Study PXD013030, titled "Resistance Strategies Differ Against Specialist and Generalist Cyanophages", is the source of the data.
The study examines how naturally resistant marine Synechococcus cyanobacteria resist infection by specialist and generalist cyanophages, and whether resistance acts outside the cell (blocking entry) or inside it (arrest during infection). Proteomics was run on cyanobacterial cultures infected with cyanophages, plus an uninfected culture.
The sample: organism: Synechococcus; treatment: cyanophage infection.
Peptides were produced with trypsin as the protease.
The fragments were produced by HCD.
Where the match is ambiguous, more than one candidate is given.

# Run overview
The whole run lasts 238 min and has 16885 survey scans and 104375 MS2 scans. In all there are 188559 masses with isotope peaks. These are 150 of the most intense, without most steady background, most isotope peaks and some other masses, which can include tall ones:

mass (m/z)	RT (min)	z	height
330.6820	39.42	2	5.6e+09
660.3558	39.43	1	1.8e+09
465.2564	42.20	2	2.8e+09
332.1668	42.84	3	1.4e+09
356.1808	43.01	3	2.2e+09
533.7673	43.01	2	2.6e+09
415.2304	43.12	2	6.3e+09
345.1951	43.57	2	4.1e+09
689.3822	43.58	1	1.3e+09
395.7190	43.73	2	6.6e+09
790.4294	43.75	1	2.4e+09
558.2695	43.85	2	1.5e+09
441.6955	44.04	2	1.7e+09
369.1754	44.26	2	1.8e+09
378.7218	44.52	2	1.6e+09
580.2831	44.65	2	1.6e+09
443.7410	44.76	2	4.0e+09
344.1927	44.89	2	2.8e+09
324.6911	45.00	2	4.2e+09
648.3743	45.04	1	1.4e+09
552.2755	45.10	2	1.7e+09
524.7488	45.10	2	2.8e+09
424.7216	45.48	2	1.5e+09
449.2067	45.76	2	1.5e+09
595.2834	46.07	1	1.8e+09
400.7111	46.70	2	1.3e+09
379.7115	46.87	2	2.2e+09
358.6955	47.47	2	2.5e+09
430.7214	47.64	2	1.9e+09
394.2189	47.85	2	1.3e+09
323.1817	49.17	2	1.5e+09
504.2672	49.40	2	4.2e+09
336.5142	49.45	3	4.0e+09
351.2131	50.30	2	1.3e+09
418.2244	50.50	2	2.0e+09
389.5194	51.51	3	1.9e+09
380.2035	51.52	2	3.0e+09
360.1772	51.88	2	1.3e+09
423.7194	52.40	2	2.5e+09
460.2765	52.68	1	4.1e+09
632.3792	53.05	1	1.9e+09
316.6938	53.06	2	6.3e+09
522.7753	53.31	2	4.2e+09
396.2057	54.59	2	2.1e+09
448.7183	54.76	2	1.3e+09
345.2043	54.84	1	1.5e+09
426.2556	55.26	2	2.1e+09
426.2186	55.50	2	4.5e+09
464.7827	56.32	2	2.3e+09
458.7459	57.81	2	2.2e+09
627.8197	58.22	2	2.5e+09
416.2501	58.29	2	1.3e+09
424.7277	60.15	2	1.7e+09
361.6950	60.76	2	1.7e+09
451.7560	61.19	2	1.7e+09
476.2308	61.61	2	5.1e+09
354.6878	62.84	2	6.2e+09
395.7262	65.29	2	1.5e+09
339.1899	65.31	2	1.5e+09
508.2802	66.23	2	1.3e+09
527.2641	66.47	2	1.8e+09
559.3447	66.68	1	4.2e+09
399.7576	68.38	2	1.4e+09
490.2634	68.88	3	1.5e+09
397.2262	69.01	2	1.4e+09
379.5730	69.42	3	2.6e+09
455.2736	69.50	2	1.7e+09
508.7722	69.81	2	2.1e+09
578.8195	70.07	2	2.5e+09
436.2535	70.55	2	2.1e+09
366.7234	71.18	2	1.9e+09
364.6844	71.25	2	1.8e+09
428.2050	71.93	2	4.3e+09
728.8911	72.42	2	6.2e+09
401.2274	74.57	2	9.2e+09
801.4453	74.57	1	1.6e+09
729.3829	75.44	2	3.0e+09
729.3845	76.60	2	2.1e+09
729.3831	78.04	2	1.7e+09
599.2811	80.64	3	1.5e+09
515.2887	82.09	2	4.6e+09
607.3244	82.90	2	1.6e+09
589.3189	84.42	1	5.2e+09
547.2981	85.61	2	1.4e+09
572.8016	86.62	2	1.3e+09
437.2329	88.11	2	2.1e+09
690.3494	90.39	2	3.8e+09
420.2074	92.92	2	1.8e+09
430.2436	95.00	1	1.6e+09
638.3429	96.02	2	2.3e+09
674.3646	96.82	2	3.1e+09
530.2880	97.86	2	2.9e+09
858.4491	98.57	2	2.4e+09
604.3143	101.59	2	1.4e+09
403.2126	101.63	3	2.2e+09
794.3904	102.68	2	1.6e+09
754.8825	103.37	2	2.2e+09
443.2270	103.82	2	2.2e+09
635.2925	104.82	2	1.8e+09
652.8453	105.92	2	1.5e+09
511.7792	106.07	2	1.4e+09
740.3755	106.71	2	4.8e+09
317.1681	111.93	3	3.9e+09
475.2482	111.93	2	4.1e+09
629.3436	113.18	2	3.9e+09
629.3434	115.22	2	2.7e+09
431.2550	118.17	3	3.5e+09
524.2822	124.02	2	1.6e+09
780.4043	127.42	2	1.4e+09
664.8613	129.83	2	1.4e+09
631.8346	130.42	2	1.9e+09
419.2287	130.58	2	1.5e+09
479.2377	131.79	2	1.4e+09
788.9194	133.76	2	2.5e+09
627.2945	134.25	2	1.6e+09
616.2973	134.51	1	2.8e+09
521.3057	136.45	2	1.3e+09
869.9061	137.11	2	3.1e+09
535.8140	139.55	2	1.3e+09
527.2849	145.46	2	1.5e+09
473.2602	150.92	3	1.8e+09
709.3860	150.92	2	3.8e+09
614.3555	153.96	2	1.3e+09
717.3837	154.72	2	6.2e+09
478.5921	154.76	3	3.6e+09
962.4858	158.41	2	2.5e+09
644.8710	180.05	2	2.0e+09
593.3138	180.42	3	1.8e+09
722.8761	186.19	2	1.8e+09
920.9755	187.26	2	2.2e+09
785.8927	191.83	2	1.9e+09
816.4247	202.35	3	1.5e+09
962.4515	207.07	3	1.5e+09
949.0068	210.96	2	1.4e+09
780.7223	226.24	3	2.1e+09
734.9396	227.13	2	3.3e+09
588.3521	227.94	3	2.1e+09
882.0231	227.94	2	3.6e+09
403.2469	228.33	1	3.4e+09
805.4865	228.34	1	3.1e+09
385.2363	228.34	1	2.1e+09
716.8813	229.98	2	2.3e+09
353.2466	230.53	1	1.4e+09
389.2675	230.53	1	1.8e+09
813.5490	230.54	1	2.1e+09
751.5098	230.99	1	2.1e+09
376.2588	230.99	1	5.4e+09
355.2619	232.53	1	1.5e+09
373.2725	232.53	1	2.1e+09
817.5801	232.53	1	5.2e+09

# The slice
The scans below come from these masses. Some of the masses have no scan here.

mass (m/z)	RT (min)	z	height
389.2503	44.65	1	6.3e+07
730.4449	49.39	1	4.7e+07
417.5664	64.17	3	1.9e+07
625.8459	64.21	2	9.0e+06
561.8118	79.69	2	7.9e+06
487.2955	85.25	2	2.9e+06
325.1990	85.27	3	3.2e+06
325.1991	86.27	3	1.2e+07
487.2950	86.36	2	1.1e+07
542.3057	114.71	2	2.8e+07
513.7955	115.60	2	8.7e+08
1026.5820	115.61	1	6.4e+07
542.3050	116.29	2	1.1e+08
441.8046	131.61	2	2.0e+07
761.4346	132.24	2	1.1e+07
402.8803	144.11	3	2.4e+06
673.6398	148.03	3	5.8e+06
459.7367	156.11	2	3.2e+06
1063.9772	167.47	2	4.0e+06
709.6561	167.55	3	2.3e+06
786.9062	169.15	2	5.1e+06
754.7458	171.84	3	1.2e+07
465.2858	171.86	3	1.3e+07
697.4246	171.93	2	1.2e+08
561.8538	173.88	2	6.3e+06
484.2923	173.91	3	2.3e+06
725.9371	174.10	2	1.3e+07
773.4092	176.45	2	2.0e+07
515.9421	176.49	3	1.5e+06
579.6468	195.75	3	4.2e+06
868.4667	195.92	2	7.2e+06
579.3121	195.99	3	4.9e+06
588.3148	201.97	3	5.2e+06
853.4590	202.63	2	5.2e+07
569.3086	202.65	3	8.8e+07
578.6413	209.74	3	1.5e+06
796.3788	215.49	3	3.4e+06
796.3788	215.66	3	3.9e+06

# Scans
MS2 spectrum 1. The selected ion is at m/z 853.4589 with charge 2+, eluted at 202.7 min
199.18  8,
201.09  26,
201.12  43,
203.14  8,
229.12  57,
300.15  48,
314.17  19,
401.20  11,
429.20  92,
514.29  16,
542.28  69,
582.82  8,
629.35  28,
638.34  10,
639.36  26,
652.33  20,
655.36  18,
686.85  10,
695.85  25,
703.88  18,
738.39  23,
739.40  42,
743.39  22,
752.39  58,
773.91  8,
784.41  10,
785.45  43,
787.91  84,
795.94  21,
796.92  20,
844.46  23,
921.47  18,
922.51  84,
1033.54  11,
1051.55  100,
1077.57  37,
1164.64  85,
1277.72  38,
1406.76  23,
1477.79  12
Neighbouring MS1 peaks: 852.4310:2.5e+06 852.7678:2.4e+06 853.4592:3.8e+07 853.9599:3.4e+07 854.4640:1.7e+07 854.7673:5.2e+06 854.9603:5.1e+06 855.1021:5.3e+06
Putative peptide: DLAELIEHRPESLAL
P(correct): 99%
Assigned peaks: y2+ = 203.14, y6+ = 629.35, y7+ = 785.45, y8+ = 922.51, y9+ = 1051.55, y10+ = 1164.64, y10++ = 582.82, y11+ = 1277.72, y11++ = 639.36, y12+ = 1406.76, y12++ = 703.88, y13++ = 739.40, y14++ = 795.94, b2+ = 229.12, b3+ = 300.15, b4+ = 429.20, b5+ = 542.28, b6+ = 655.36, b7+ = 784.41, b8+ = 921.47, b9+ = 1077.57, b11++ = 652.33, b12++ = 695.85, b13++ = 752.39, b14++ = 787.91, y5-H2O+ = 514.29, y9-H2O+ = 1033.54, b12-H2O++ = 686.85, b13-H2O++ = 743.39, a2+ = 201.12, a4+ = 401.20, parent-H2O++ = 844.46, AE internal = 201.09, LAE internal = 314.17

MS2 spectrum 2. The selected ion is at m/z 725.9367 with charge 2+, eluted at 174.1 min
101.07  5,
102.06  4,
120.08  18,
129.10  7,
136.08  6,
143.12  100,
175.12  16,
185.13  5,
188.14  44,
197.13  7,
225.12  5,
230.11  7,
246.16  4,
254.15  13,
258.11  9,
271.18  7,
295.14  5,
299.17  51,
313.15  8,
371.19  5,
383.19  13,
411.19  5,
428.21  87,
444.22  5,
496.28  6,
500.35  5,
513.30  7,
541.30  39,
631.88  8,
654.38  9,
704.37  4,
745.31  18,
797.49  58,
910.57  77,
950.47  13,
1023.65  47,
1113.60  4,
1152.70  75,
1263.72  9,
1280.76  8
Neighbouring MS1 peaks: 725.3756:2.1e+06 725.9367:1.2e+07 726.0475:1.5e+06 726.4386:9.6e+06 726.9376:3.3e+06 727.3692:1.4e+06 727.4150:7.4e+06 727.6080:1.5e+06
Putative peptide: [Carbamidomethyl]-LQEILAPEIIVR
P(correct): 90%
Assigned peaks: y1+ = 175.12, y4+ = 500.35, y7+ = 797.49, y8+ = 910.57, y9+ = 1023.65, y10+ = 1152.70, y11+ = 1280.76, b2+ = 299.17, b3+ = 428.21, b4+ = 541.30, b5+ = 654.38, y11-NH3+ = 1263.72, y11-H2O++ = 631.88, b3-NH3+ = 411.19, a1+ = 143.12, a2+ = 271.18, a4+ = 513.30, LA internal = 185.13, QE-CO internal = 230.11, QE internal = 258.11, QEI internal = 371.19, imm(Q) = 101.07, imm(E) = 102.06

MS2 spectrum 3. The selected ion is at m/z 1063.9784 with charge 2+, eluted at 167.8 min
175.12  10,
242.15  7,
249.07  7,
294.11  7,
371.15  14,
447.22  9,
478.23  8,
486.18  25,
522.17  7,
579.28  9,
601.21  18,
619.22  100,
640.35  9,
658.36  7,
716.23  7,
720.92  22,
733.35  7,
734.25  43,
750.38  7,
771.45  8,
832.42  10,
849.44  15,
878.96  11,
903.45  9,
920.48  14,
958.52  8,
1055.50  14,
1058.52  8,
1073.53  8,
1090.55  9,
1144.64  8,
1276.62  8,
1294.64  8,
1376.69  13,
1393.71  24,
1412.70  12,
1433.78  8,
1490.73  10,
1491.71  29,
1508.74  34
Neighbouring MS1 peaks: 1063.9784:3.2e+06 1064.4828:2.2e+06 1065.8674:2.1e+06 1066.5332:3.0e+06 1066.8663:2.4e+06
Putative peptide: QLEELHVASTWVDPSGEDD
P(correct): 99%
Assigned peaks: y2+ = 249.07, y5+ = 522.17, y6+ = 619.22, y7+ = 734.25, b2+ = 242.15, b6+ = 750.38, b7+ = 849.44, b8+ = 920.48, b11+ = 1294.64, b12+ = 1393.71, b13+ = 1508.74, y6-H2O+ = 601.21, y7-H2O+ = 716.23, b6-NH3+ = 733.35, b7-NH3+ = 832.42, b8-NH3+ = 903.45, b10-H2O+ = 1090.55, b11-H2O+ = 1276.62, b12-NH3+ = 1376.69, b13-H2O+ = 1490.73, b13-NH3+ = 1491.71, PSGE internal = 371.15, PSGED internal = 486.18

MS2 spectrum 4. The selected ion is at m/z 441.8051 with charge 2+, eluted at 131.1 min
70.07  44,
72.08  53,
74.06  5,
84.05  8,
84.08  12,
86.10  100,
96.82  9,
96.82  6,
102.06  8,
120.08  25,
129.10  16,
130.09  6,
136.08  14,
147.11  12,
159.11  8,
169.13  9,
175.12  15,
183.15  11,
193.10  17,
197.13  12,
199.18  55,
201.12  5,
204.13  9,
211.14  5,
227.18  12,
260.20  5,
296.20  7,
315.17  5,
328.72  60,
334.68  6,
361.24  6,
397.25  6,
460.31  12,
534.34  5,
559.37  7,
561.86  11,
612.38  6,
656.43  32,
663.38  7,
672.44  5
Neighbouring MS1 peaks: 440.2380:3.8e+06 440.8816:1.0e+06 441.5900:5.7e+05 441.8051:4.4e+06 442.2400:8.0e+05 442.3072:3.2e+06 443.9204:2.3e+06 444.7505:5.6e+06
Putative peptide: LIPVVTLK
P(correct): 99%
Assigned peaks: y1+ = 147.11, y2+ = 260.20, y3+ = 361.24, y4+ = 460.31, y6+ = 656.43, y6++ = 328.72, b2+ = 227.18, y1-H2O+ = 129.10, y1-NH3+ = 130.09, a2+ = 199.18, PV-CO internal = 169.13, IP-CO internal = 183.15, PV internal = 197.13, VT internal = 201.12, IP internal = 211.14, PVV internal = 296.20, imm(P) = 70.07, imm(V) = 72.08, imm(T) = 74.06, imm(K-NH3) = 84.08, imm(L/I) = 86.10

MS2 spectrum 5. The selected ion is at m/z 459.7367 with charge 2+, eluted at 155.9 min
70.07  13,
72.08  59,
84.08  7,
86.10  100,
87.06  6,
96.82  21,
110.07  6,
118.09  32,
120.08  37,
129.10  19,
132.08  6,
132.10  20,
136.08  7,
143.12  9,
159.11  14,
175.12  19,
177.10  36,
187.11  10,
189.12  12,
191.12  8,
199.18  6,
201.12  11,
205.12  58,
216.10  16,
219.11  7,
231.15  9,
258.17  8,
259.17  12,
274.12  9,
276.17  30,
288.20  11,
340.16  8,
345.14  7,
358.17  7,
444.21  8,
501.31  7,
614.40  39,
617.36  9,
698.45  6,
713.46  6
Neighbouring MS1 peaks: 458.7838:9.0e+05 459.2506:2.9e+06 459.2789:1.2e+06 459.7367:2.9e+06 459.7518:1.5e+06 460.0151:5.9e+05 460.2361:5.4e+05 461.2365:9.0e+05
Putative peptide: DWLTDIR
P(correct): 90%
Assigned peaks: y1+ = 175.12, y2+ = 288.20, y5+ = 617.36, a2+ = 274.12, imm(L/I) = 86.10

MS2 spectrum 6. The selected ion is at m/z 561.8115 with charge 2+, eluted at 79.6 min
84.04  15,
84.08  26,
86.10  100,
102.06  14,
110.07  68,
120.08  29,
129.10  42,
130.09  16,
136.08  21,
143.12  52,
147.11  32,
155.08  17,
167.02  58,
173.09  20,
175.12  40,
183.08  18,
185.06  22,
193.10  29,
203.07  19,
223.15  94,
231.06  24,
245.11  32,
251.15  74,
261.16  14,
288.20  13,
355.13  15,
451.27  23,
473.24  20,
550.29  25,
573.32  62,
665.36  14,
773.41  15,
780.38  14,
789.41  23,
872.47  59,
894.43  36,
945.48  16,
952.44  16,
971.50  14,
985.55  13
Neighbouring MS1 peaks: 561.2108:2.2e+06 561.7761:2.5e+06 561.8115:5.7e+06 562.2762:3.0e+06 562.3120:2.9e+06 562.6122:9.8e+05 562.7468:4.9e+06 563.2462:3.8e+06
Putative peptide: HILADPESIK
P(correct): 90%
Assigned peaks: y1+ = 147.11, y5+ = 573.32, y8+ = 872.47, y9+ = 985.55, b2+ = 251.15, y1-H2O+ = 129.10, y1-NH3+ = 130.09, a2+ = 223.15, imm(E-H2O) = 84.04, imm(K-NH3) = 84.08, imm(L/I) = 86.10, imm(E) = 102.06, imm(H) = 110.07
Probable second peptide in the scan: DDGGDDVYIR [z=2] - y1+ = 175.12, b2+ = 231.06, y2+ = 288.20, y3+ = 451.27, y5+ = 665.36, y6+ = 780.38, y8+ = 894.43

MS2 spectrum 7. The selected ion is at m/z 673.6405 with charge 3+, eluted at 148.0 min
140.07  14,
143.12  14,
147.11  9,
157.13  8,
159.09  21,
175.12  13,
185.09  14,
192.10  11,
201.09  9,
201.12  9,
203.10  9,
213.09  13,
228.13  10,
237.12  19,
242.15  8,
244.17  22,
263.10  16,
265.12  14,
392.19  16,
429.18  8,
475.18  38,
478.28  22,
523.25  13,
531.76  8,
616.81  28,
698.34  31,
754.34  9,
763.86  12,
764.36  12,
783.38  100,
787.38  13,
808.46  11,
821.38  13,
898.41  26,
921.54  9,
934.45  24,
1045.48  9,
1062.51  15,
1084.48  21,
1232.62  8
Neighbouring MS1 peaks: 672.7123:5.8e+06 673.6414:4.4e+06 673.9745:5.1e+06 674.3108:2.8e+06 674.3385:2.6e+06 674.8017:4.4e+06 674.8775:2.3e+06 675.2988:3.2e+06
Putative peptide: ETFDMYGIQFDGHPHPK
P(correct): 99%
Assigned peaks: y1+ = 147.11, y2+ = 244.17, y4+ = 478.28, y7+ = 787.38, y8+ = 934.45, y9+ = 1062.51, y9++ = 531.76, y11+ = 1232.62, y11++ = 616.81, y12++ = 698.34, y13++ = 763.86, y14++ = 821.38, y9-NH3+ = 1045.48, y9-NH3++ = 523.25, b2-H2O+ = 213.09, b4-H2O+ = 475.18, a2+ = 203.10, IQ internal = 242.15, FD internal = 263.10, y13++ isotope = 764.36

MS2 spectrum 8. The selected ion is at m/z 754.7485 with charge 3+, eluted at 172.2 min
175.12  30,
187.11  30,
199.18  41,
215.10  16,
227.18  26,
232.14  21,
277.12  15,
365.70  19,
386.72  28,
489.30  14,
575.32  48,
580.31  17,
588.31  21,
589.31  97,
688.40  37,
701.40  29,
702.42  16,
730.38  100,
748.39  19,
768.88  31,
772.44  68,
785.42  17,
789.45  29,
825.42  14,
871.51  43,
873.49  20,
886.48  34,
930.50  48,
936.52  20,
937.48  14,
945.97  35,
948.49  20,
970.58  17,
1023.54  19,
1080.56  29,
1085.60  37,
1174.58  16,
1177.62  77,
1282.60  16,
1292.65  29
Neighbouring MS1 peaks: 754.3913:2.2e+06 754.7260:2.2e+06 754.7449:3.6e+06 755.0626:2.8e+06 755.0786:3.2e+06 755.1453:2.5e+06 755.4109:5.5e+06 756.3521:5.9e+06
Putative peptide: KM[Oxidation]LAQLAVVDPGSFSNVVATAK
P(correct): 90%
Assigned peaks: y5+ = 489.30, y7+ = 702.42, y8+ = 789.45, y9+ = 936.52, y10+ = 1023.54, y11+ = 1080.56, y12+ = 1177.62, y12++ = 589.31, y13+ = 1292.65, b5+ = 588.31, b6+ = 701.40, b7+ = 772.44, b7++ = 386.72, b8+ = 871.51, b9+ = 970.58, b10+ = 1085.60, y4-NH3++ = 187.11, y12-H2O++ = 580.31, VD internal = 215.10
Probable second peptide in the scan: LIGSPPGYVGFNEGGQLTEAVR [z=3] - y1+ = 175.12, b2+ = 227.18, y5+ = 575.32, y6+ = 688.40, b8+ = 785.42, y9+ = 930.50

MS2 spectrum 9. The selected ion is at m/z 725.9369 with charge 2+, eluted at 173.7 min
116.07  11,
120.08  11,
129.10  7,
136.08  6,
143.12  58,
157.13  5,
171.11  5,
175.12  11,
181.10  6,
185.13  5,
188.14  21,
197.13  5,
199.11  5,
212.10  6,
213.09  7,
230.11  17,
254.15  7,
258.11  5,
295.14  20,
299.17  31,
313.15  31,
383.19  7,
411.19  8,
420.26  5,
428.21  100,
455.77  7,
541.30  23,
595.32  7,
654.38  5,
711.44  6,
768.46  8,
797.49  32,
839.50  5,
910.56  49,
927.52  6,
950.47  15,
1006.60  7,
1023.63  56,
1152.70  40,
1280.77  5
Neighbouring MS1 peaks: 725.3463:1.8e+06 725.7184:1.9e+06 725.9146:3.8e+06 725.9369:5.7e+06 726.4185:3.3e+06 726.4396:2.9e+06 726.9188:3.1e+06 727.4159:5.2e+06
The same precursor as scan 2 and at about the same time. The peaks in common include that scan's b3+, b4+, b5+, y1+, y7+, y8+, y10+ and y11+.
Putative peptide: [Carbamidomethyl]-LQEILAPEIIVR
P(correct): 90%
Assigned peaks: y1+ = 175.12, y7+ = 797.49, y8+ = 910.56, y10+ = 1152.70, y11+ = 1280.77, b1+ = 171.11, b2+ = 299.17, b3+ = 428.21, b4+ = 541.30, b5+ = 654.38, b3-NH3+ = 411.19, a1+ = 143.12, LA-CO internal = 157.13, LA internal = 185.13, QE-CO internal = 230.11, QE internal = 258.11

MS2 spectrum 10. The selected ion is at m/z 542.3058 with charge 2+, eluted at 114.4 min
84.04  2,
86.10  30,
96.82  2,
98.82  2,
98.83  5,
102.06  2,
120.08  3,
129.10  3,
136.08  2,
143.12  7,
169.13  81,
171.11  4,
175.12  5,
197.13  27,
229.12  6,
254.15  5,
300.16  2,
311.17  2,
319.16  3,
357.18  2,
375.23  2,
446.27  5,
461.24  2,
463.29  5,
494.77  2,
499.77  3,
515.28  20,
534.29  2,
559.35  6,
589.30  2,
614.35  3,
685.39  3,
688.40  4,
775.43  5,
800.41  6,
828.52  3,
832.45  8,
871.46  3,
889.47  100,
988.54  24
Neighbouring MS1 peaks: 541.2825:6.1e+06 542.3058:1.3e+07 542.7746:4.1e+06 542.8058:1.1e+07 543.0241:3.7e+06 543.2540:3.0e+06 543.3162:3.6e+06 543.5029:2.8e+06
Putative peptide: GLIDAVPVD[Carbamidomethyl]K
P(correct): 75%
Assigned peaks: y2+ = 319.16, y4+ = 515.28, y5+ = 614.35, y6+ = 685.39, y7+ = 800.41, b2+ = 171.11, y1-H2O+ = 129.10, a2+ = 143.12, imm(L/I) = 86.10

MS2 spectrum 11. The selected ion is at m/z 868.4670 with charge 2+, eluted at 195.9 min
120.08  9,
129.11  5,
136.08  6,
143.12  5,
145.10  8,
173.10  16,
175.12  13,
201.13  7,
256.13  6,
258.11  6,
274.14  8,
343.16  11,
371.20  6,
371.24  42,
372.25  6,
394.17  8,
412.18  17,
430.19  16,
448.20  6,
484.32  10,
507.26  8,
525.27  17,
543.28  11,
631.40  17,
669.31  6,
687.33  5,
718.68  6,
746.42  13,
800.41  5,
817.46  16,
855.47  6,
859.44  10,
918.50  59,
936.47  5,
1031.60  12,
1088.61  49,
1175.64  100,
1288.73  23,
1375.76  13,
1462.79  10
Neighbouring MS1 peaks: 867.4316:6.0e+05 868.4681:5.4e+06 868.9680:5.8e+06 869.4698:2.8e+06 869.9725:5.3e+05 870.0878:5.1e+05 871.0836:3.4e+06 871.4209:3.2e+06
Putative peptide: TATSSISGITADFLPVR
P(correct): 99%
Assigned peaks: y3+ = 371.24, y4+ = 484.32, y5+ = 631.40, y6+ = 746.42, y7+ = 817.46, y8+ = 918.50, y10+ = 1088.61, y11+ = 1175.64, y12+ = 1288.73, y13+ = 1375.76, y14+ = 1462.79, b3+ = 274.14, b5+ = 448.20, b3-H2O+ = 256.13, b4-H2O+ = 343.16, b5-H2O+ = 430.19, b6-H2O+ = 543.28, b8-H2O+ = 687.33, b9-H2O+ = 800.41

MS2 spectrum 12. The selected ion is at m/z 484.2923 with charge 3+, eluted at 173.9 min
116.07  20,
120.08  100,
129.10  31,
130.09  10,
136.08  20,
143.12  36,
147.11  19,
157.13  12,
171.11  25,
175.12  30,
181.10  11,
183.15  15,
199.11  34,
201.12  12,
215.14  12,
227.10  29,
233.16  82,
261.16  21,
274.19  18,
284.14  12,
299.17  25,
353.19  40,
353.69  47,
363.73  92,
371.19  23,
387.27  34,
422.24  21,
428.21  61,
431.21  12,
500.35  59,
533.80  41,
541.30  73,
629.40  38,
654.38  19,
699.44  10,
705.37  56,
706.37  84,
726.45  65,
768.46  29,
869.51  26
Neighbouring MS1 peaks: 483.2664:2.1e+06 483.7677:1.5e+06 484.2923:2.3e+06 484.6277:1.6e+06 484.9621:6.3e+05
Same neutral mass as scan 2, in a different charge state and at about the same time. Shared peaks include that scan's b2+, b3+, b4+, b5+, y1+ and y4+.
Putative peptide: [Carbamidomethyl]-LQEILAPEIIVR
P(correct): 90%
Assigned peaks: y1+ = 175.12, y2+ = 274.19, y3+ = 387.27, y4+ = 500.35, y5+ = 629.40, y6+ = 726.45, y6++ = 363.73, b1+ = 171.11, b2+ = 299.17, b3+ = 428.21, b4+ = 541.30, b5+ = 654.38, a1+ = 143.12, PE-CO internal = 199.11, PE internal = 227.10, QEI internal = 371.19

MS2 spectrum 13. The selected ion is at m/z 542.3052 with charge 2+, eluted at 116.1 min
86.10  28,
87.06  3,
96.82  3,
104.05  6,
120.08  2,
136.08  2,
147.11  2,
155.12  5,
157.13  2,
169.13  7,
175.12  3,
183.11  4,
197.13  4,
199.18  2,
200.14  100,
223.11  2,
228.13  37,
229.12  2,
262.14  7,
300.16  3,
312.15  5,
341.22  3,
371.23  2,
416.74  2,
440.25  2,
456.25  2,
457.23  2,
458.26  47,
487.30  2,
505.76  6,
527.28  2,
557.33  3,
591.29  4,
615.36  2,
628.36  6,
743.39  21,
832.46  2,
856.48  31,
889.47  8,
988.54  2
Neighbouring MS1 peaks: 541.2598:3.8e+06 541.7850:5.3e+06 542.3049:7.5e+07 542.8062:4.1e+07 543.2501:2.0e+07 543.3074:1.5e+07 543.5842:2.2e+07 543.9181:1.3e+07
Putative peptide: [Carbamidomethyl]-GLIDAVPVDK
P(correct): 70%
Assigned peaks: y1+ = 147.11, y2+ = 262.14, y4+ = 458.26, y5+ = 557.33, y6+ = 628.36, y7+ = 743.39, y8+ = 856.48, b2+ = 228.13, b3+ = 341.22, b4+ = 456.25, b5+ = 527.28, y4-H2O+ = 440.25, a1+ = 87.06, a2+ = 200.14, VP-CO internal = 169.13, VP internal = 197.13, ID internal = 229.12, IDA internal = 300.16, PVD internal = 312.15, imm(L/I) = 86.10

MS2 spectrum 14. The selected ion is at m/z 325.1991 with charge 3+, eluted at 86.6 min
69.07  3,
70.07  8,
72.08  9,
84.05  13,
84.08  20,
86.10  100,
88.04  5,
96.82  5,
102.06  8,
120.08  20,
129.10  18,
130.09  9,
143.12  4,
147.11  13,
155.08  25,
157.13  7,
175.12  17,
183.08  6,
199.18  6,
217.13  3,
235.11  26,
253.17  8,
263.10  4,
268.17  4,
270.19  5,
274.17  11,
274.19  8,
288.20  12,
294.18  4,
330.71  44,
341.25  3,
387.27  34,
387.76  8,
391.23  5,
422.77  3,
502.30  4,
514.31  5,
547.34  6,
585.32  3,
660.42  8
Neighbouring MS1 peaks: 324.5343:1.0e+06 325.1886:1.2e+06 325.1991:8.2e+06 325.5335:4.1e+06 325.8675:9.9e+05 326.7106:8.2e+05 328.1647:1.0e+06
Putative peptide: EAIIRPFK
P(correct): 99%
Assigned peaks: y1+ = 147.11, y2+ = 294.18, y3+ = 391.23, y4+ = 547.34, y4++ = 274.17, y5+ = 660.42, y5++ = 330.71, y7++ = 422.77, y1-H2O+ = 129.10, y1-NH3+ = 130.09, b2-H2O+ = 183.08, a1+ = 102.06, IR internal = 270.19, IRPF internal = 514.31, imm(P) = 70.07, imm(E-H2O) = 84.05, imm(K-NH3) = 84.08, imm(L/I) = 86.10, imm(F) = 120.08

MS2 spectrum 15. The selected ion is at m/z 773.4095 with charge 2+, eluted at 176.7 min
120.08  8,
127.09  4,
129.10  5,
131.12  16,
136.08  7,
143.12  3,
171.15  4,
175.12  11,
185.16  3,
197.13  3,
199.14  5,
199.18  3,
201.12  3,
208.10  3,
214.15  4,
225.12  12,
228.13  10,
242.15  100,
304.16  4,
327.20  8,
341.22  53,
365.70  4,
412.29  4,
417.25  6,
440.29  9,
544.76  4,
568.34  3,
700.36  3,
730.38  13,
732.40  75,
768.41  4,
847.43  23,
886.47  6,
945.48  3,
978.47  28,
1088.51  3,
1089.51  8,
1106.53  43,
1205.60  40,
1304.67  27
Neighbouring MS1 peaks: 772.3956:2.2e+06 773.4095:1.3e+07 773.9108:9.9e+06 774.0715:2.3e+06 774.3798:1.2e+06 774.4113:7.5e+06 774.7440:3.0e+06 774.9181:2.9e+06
Putative peptide: LQVVQMDPAFLER
P(correct): 99%
Assigned peaks: y1+ = 175.12, y2+ = 304.16, y3+ = 417.25, y6+ = 732.40, y7+ = 847.43, y8+ = 978.47, y9+ = 1106.53, y10+ = 1205.60, y11+ = 1304.67, b2+ = 242.15, b3+ = 341.22, b4+ = 440.29, b5+ = 568.34, y9-H2O+ = 1088.51, y9-NH3+ = 1089.51, y9-H2O++ = 544.76, b2-NH3+ = 225.12, a2+ = 214.15, a4+ = 412.29, VV-CO internal = 171.15, VV internal = 199.14, QV internal = 228.13, QVV internal = 327.20, imm(F) = 120.08

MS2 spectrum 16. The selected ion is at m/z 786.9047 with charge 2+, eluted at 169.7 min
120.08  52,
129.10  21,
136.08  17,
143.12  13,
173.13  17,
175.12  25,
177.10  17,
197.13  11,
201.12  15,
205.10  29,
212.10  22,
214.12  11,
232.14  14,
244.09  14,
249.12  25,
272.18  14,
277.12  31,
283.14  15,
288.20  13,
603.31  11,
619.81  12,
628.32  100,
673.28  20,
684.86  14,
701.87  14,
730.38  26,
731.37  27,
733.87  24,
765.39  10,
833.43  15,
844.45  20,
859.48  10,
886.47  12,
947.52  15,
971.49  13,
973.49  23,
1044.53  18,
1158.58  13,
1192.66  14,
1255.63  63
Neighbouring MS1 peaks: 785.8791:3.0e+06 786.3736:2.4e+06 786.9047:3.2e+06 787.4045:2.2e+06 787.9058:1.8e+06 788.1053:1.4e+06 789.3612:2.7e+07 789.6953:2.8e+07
Putative peptide: GFLPNAELQEELGR
P(correct): 99%
Assigned peaks: y1+ = 175.12, y2+ = 232.14, y5+ = 603.31, y6+ = 731.37, y7+ = 844.45, y8+ = 973.49, y9+ = 1044.53, y10+ = 1158.58, y11+ = 1255.63, y11++ = 628.32, y12++ = 684.86, b2+ = 205.10, y11-NH3++ = 619.81, a2+ = 177.10, PN internal = 212.10, PNA internal = 283.14, imm(F) = 120.08

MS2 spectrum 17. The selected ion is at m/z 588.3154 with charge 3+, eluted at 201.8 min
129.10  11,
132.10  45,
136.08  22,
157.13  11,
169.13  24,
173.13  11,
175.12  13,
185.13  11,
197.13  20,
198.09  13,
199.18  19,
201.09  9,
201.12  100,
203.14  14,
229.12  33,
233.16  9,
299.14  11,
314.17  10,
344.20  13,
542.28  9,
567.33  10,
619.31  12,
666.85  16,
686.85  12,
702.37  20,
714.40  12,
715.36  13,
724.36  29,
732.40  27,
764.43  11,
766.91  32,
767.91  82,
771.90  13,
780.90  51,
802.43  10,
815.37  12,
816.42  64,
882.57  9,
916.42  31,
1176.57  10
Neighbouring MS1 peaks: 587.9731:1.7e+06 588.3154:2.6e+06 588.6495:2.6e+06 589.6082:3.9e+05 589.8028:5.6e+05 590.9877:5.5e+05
Putative peptide: DLAELIEH[Carbamidomethyl]RPESLAL
P(correct): 25%
Close rivals: DLAELIEHRPE[Carbamidomethyl]SLAL (5%); DLAELIE[Carbamidomethyl]HRPESLAL (5%)
Positional isomers that this scan does not fully resolve.
Assigned peaks (best match): y1+ = 132.10, y2+ = 203.14, y12++ = 732.40, y13++ = 767.91, b2+ = 229.12, b5+ = 542.28, b12++ = 724.36, b13++ = 780.90, b14++ = 816.42, y2-H2O+ = 185.13, b12-H2O++ = 715.36, b13-H2O++ = 771.90, a2+ = 201.12, AE internal = 201.09, LAE internal = 314.17

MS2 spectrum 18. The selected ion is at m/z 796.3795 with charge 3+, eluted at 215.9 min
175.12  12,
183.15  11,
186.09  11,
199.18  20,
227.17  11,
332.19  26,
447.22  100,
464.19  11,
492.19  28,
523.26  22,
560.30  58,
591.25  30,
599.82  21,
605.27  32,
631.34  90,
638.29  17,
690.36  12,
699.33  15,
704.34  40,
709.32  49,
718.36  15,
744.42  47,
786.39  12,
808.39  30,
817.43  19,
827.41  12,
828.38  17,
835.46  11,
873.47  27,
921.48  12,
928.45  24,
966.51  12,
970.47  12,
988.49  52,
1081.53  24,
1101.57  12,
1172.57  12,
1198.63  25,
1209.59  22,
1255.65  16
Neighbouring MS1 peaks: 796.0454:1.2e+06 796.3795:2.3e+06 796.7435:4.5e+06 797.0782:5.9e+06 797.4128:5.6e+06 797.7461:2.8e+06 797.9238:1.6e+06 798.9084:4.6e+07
Putative peptide: GVFPTSFVEENEELVADYGQR picked at isotope +1
P(correct): 90%
Assigned peaks: y1+ = 175.12, y4+ = 523.26, y5+ = 638.29, y6+ = 709.32, y7+ = 808.39, y8+ = 921.48, b7-H2O+ = 718.36, b8-H2O+ = 817.43

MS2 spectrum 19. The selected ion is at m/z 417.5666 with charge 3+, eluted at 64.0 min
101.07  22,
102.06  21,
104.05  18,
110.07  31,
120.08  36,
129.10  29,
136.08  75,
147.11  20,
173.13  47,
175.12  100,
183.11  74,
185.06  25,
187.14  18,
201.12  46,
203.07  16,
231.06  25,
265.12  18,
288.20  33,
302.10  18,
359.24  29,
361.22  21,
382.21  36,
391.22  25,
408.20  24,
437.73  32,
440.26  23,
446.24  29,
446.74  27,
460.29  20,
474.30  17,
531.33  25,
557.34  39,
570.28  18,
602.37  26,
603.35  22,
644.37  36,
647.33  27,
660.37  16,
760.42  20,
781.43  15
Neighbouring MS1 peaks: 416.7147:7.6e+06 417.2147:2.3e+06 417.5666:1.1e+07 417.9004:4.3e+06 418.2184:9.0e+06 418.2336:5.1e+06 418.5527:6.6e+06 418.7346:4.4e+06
Putative peptide: EVLQHSPTAIR
P(correct): 99%
Assigned peaks: y1+ = 175.12, y2+ = 288.20, y3+ = 359.24, y4+ = 460.29, y5+ = 557.34, y6+ = 644.37, y7+ = 781.43, y7++ = 391.22, b8++ = 446.74, y7-H2O++ = 382.21, y8-H2O++ = 446.24, b8-H2O++ = 437.73, a1+ = 102.06, a2+ = 201.12, imm(Q) = 101.07, imm(H) = 110.07

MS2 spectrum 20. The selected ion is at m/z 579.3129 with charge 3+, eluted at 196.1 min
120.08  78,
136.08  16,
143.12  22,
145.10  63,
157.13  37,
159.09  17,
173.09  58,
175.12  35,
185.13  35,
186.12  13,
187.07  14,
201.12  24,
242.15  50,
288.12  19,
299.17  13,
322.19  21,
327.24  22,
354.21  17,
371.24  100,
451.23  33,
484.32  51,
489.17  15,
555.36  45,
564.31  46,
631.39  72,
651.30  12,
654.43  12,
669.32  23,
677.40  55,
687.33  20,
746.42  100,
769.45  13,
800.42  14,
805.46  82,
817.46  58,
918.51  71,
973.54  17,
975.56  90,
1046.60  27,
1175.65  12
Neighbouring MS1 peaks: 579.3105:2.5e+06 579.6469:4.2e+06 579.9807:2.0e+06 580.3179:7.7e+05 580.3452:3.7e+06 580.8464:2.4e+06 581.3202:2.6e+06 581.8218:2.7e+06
The same neutral mass as scan 11, at another charge and at about the same time. Recurring here: scan 11's y3+, y4+, y5+, y6+, y7+ and y8+.
Putative peptide: TATSSISGITADFLPVR
P(correct): 99%
Assigned peaks: y1+ = 175.12, y3+ = 371.24, y3++ = 186.12, y4+ = 484.32, y5+ = 631.39, y6+ = 746.42, y7+ = 817.46, y8+ = 918.51, b2+ = 173.09, y3-NH3+ = 354.21, b8-H2O+ = 687.33, b9-H2O+ = 800.42, a2+ = 145.10, AD internal = 187.07, SI internal = 201.12, TAD internal = 288.12, imm(F) = 120.08

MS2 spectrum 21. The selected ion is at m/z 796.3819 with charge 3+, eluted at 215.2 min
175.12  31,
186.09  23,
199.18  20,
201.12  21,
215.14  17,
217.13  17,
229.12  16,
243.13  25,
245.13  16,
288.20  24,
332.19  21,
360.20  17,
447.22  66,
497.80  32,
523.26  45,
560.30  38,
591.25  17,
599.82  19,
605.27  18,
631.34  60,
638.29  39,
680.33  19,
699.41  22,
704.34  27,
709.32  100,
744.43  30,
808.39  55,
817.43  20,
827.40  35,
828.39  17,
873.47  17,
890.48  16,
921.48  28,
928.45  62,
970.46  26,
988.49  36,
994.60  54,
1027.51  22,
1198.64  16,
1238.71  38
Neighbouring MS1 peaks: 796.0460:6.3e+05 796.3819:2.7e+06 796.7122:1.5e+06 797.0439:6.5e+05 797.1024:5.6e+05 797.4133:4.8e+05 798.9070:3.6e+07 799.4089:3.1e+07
Putative peptide: GVFPTSFVEENEELVADYGQR picked at isotope +1
P(correct): 90%
Assigned peaks: y1+ = 175.12, y3+ = 360.20, y4+ = 523.26, y5+ = 638.29, y6+ = 709.32, y7+ = 808.39, y8+ = 921.48, b8-H2O+ = 817.43

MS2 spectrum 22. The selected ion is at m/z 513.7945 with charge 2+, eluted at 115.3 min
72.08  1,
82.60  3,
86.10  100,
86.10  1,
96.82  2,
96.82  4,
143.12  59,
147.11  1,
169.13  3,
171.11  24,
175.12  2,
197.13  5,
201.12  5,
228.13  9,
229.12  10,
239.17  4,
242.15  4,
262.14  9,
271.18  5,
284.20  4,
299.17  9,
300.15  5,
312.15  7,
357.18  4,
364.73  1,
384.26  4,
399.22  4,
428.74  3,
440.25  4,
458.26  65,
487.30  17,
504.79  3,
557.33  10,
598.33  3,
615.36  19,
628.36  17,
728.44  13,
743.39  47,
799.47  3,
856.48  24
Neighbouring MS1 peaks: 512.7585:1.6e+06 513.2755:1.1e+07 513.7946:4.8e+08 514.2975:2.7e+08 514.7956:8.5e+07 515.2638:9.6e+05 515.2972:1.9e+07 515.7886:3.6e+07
Putative peptide: GLIDAVPVDK
P(correct): 99%
Assigned peaks: y1+ = 147.11, y2+ = 262.14, y4+ = 458.26, y5+ = 557.33, y6+ = 628.36, y7+ = 743.39, y8++ = 428.74, b2+ = 171.11, b3+ = 284.20, b4+ = 399.22, y4-H2O+ = 440.25, a2+ = 143.12, parent-H2O++ = 504.79, VP-CO internal = 169.13, VP internal = 197.13, ID-CO internal = 201.12, ID internal = 229.12, PVD internal = 312.15, imm(V) = 72.08, imm(L/I) = 86.10

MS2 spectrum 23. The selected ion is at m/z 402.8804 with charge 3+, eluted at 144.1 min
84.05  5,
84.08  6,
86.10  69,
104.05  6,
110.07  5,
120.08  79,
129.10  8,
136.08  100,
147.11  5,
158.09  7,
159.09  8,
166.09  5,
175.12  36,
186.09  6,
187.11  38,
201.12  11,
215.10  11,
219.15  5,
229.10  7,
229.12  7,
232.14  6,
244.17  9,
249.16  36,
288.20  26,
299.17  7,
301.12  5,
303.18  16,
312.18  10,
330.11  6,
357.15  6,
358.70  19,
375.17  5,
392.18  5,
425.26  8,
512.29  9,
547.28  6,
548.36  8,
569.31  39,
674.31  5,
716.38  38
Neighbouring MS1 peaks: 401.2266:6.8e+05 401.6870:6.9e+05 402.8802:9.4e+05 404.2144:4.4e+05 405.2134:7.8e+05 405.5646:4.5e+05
Putative peptide: YLDVFGSIHR
P(correct): 99%
Assigned peaks: y1+ = 175.12, y2+ = 312.18, y3+ = 425.26, y4+ = 512.29, y5+ = 569.31, y6+ = 716.38, y6++ = 358.70, b3+ = 392.18, y1-NH3+ = 158.09, a2+ = 249.16, DV-CO internal = 187.11, SI internal = 201.12, DV internal = 215.10, LD internal = 229.12, imm(L/I) = 86.10, imm(H) = 110.07, imm(F) = 120.08, imm(Y) = 136.08

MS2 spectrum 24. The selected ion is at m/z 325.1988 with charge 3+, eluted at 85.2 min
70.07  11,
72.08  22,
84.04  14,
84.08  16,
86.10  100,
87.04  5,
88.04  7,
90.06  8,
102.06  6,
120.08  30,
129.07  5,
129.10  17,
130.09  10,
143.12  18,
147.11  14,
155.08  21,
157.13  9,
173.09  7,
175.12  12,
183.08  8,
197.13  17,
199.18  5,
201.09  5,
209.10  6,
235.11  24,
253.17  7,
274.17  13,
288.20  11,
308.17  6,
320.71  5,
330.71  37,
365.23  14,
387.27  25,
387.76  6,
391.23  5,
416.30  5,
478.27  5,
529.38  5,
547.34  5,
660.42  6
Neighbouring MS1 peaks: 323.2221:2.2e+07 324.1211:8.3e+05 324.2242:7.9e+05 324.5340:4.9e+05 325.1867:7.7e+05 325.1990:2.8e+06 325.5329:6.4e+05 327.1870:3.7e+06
Same precursor as scan 14. Recurring here: scan 14's y1+, y3+, y4+, y4++, y5+ and y5++.
Putative peptide: EAIIRPFK
P(correct): 99%
Assigned peaks: y1+ = 147.11, y3+ = 391.23, y4+ = 547.34, y4++ = 274.17, y5+ = 660.42, y5++ = 330.71, b2+ = 201.09, y1-H2O+ = 129.10, y1-NH3+ = 130.09, b2-H2O+ = 183.08, a1+ = 102.06, a2+ = 173.09, imm(P) = 70.07, imm(E-H2O) = 84.04, imm(K-NH3) = 84.08, imm(L/I) = 86.10, imm(F) = 120.08

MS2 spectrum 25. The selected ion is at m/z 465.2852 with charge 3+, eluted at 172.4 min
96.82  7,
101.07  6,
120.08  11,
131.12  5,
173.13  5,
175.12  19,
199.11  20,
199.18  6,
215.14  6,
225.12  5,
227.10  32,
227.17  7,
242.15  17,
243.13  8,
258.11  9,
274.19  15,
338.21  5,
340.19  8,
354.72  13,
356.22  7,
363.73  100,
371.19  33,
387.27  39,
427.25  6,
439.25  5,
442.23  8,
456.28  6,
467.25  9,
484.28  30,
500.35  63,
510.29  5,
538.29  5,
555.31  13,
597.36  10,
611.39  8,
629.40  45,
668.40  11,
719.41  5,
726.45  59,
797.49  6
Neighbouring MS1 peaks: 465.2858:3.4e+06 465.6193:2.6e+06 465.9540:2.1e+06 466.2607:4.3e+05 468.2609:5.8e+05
Relative to scan 12, this peptide measures about 57.02 Da lighter. Shared peaks include scan 12's y1+, y2+, y3+, y4+, y5+, y6+ and y6++. Shifted by that mass: that scan's b2+ to 242.15, b3+ to 371.19, b4+ to 484.28, b5+ to 597.36.
Putative peptide: LQEILAPEIIVR
P(correct): 99%
Assigned peaks: y1+ = 175.12, y2+ = 274.19, y3+ = 387.27, y4+ = 500.35, y5+ = 629.40, y6+ = 726.45, y6++ = 363.73, y7+ = 797.49, b2+ = 242.15, b3+ = 371.19, b4+ = 484.28, b5+ = 597.36, b6+ = 668.40, y5-H2O+ = 611.39, y6-H2O++ = 354.72, b2-NH3+ = 225.12, b4-NH3+ = 467.25, a4+ = 456.28, PE-CO internal = 199.11, IL-CO internal = 199.18, EI-CO internal = 215.14, PE internal = 227.10, IL internal = 227.17, EI internal = 243.13, QE internal = 258.11, EIL-H2O internal = 338.21, PEI internal = 340.19, EIL internal = 356.22, EILA internal = 427.25, imm(Q) = 101.07

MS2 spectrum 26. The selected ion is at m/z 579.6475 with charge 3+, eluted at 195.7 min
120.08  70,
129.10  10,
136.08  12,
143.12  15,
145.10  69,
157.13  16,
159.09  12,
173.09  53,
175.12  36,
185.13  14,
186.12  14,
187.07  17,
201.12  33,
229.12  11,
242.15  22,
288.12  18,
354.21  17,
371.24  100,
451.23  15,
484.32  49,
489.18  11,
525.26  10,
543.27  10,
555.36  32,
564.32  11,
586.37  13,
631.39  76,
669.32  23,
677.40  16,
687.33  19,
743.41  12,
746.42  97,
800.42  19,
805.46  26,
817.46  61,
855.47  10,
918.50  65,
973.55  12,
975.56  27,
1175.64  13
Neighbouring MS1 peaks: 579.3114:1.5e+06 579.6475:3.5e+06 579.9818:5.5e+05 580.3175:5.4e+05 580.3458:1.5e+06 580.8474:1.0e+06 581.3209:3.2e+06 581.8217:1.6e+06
Putative peptide: TATSSISGITADFLPVR picked at isotope +1
P(correct): 99%
Assigned peaks: y1+ = 175.12, y3+ = 371.24, y3++ = 186.12, y4+ = 484.32, y5+ = 631.39, y6+ = 746.42, y7+ = 817.46, y8+ = 918.50, y11+ = 1175.64, b2+ = 173.09, y3-NH3+ = 354.21, b6-H2O+ = 543.27, b8-H2O+ = 687.33, b9-H2O+ = 800.42, a2+ = 145.10, AD internal = 187.07, SI internal = 201.12, TAD internal = 288.12, imm(F) = 120.08

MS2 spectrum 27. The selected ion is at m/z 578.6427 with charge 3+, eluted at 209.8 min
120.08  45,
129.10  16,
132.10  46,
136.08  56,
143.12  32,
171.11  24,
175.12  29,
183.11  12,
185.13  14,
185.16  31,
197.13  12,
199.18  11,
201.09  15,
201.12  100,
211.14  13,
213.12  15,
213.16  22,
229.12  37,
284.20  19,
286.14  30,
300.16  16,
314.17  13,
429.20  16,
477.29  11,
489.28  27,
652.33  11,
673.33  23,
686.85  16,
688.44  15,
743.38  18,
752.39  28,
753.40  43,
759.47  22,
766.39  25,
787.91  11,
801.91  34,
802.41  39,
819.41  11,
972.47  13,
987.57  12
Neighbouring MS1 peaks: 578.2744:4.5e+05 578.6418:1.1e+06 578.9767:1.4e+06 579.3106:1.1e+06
Putative peptide: DLAELIEHRPES[Formyl]LAL
P(correct): 35%
Assigned peaks: y1+ = 132.10, y13++ = 753.40, b2+ = 229.12, b3+ = 300.16, b4+ = 429.20, b11++ = 652.33, b13++ = 766.39, b14++ = 801.91, y2-H2O+ = 185.13, a2+ = 201.12, LAE internal = 314.17, b14++ isotope = 802.41

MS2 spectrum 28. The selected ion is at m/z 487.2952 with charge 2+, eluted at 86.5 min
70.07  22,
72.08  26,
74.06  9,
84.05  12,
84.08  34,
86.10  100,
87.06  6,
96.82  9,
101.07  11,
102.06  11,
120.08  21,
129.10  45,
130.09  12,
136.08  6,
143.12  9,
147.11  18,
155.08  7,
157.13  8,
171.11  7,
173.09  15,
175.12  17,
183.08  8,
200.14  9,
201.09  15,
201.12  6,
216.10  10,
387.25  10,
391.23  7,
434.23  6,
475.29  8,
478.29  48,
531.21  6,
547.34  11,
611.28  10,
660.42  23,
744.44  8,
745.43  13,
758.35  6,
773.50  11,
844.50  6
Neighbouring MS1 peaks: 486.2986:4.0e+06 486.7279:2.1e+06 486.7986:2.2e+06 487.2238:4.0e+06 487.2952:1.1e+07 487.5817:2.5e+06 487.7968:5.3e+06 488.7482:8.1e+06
The same neutral mass as scan 14, at another charge and at about the same time. The peaks in common include scan 14's y1+, y3+, y4+ and y5+.
Putative peptide: EAIIRPFK
P(correct): 99%
Assigned peaks: y1+ = 147.11, y3+ = 391.23, y4+ = 547.34, y5+ = 660.42, y6+ = 773.50, y6++ = 387.25, b2+ = 201.09, y1-H2O+ = 129.10, y1-NH3+ = 130.09, b2-H2O+ = 183.08, a1+ = 102.06, a2+ = 173.09, parent-H2O++ = 478.29, imm(P) = 70.07, imm(E-H2O) = 84.05, imm(K-NH3) = 84.08, imm(L/I) = 86.10, imm(F) = 120.08

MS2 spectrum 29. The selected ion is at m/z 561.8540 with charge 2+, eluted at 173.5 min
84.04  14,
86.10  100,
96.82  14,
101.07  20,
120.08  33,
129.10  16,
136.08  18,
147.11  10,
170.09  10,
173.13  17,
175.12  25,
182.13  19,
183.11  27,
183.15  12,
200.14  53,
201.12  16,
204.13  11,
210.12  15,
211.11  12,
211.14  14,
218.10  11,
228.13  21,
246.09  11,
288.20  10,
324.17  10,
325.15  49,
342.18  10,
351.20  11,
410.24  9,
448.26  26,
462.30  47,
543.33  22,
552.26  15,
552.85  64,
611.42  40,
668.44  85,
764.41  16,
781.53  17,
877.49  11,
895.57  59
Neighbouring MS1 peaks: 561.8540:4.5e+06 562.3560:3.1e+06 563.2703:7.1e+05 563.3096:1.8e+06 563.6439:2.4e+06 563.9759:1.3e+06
Putative peptide: QVNLGPLLLR
P(correct): 99%
Assigned peaks: y1+ = 175.12, y2+ = 288.20, y5+ = 611.42, y6+ = 668.44, y7+ = 781.53, y8+ = 895.57, b2+ = 228.13, b3+ = 342.18, b2-H2O+ = 210.12, b2-NH3+ = 211.11, b3-H2O+ = 324.17, b3-NH3+ = 325.15, a1+ = 101.07, a2+ = 200.14, parent-H2O++ = 552.85, PL-CO internal = 183.15, PL internal = 211.14, imm(Q-NH3) = 84.04, imm(L/I) = 86.10

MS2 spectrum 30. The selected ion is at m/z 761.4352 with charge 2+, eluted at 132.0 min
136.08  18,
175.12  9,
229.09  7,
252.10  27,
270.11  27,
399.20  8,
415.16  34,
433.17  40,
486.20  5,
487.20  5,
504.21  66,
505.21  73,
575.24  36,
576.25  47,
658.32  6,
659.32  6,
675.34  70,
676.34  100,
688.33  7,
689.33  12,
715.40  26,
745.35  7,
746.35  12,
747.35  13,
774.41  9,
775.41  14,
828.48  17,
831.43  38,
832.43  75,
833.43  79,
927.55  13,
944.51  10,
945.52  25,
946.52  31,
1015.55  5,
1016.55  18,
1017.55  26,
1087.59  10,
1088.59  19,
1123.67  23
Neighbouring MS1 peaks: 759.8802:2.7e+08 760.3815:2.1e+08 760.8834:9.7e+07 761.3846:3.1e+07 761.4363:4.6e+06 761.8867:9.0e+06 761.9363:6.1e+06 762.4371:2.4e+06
Putative peptide: no confident match

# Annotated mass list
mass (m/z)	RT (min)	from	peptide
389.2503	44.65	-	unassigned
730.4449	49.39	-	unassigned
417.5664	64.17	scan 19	EVLQHSPTAIR
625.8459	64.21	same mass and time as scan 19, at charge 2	EVLQHSPTAIR
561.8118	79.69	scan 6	HILADPESIK
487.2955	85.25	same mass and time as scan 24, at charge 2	EAIIRPFK
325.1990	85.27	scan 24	EAIIRPFK
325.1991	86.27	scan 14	EAIIRPFK
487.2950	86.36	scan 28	EAIIRPFK
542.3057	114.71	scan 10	GLIDAVPVD[Carbamidomethyl]K (uncertain)
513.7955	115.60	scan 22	GLIDAVPVDK
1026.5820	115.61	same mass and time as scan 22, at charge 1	GLIDAVPVDK
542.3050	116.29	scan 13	[Carbamidomethyl]-GLIDAVPVDK (uncertain)
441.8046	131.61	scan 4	LIPVVTLK
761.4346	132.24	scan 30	unassigned
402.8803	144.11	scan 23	YLDVFGSIHR
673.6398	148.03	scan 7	ETFDMYGIQFDGHPHPK
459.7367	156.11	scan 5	DWLTDIR
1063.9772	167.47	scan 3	QLEELHVASTWVDPSGEDD
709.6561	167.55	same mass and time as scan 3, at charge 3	QLEELHVASTWVDPSGEDD
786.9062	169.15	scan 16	GFLPNAELQEELGR
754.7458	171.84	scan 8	KM[Oxidation]LAQLAVVDPGSFSNVVATAK
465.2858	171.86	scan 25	LQEILAPEIIVR
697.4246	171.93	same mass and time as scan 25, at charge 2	LQEILAPEIIVR
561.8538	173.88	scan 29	QVNLGPLLLR
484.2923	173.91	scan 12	[Carbamidomethyl]-LQEILAPEIIVR
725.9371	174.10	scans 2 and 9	[Carbamidomethyl]-LQEILAPEIIVR
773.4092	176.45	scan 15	LQVVQMDPAFLER
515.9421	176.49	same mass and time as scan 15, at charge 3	LQVVQMDPAFLER
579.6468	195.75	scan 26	TATSSISGITADFLPVR picked at isotope +1
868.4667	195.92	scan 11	TATSSISGITADFLPVR
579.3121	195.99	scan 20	TATSSISGITADFLPVR
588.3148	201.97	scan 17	DLAELIEH[Carbamidomethyl]RPESLAL (only a guess)
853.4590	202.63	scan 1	DLAELIEHRPESLAL
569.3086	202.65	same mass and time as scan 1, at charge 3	DLAELIEHRPESLAL
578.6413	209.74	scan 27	DLAELIEHRPES[Formyl]LAL (only a guess)
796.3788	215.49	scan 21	GVFPTSFVEENEELVADYGQR picked at isotope +1
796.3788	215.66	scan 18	GVFPTSFVEENEELVADYGQR picked at isotope +1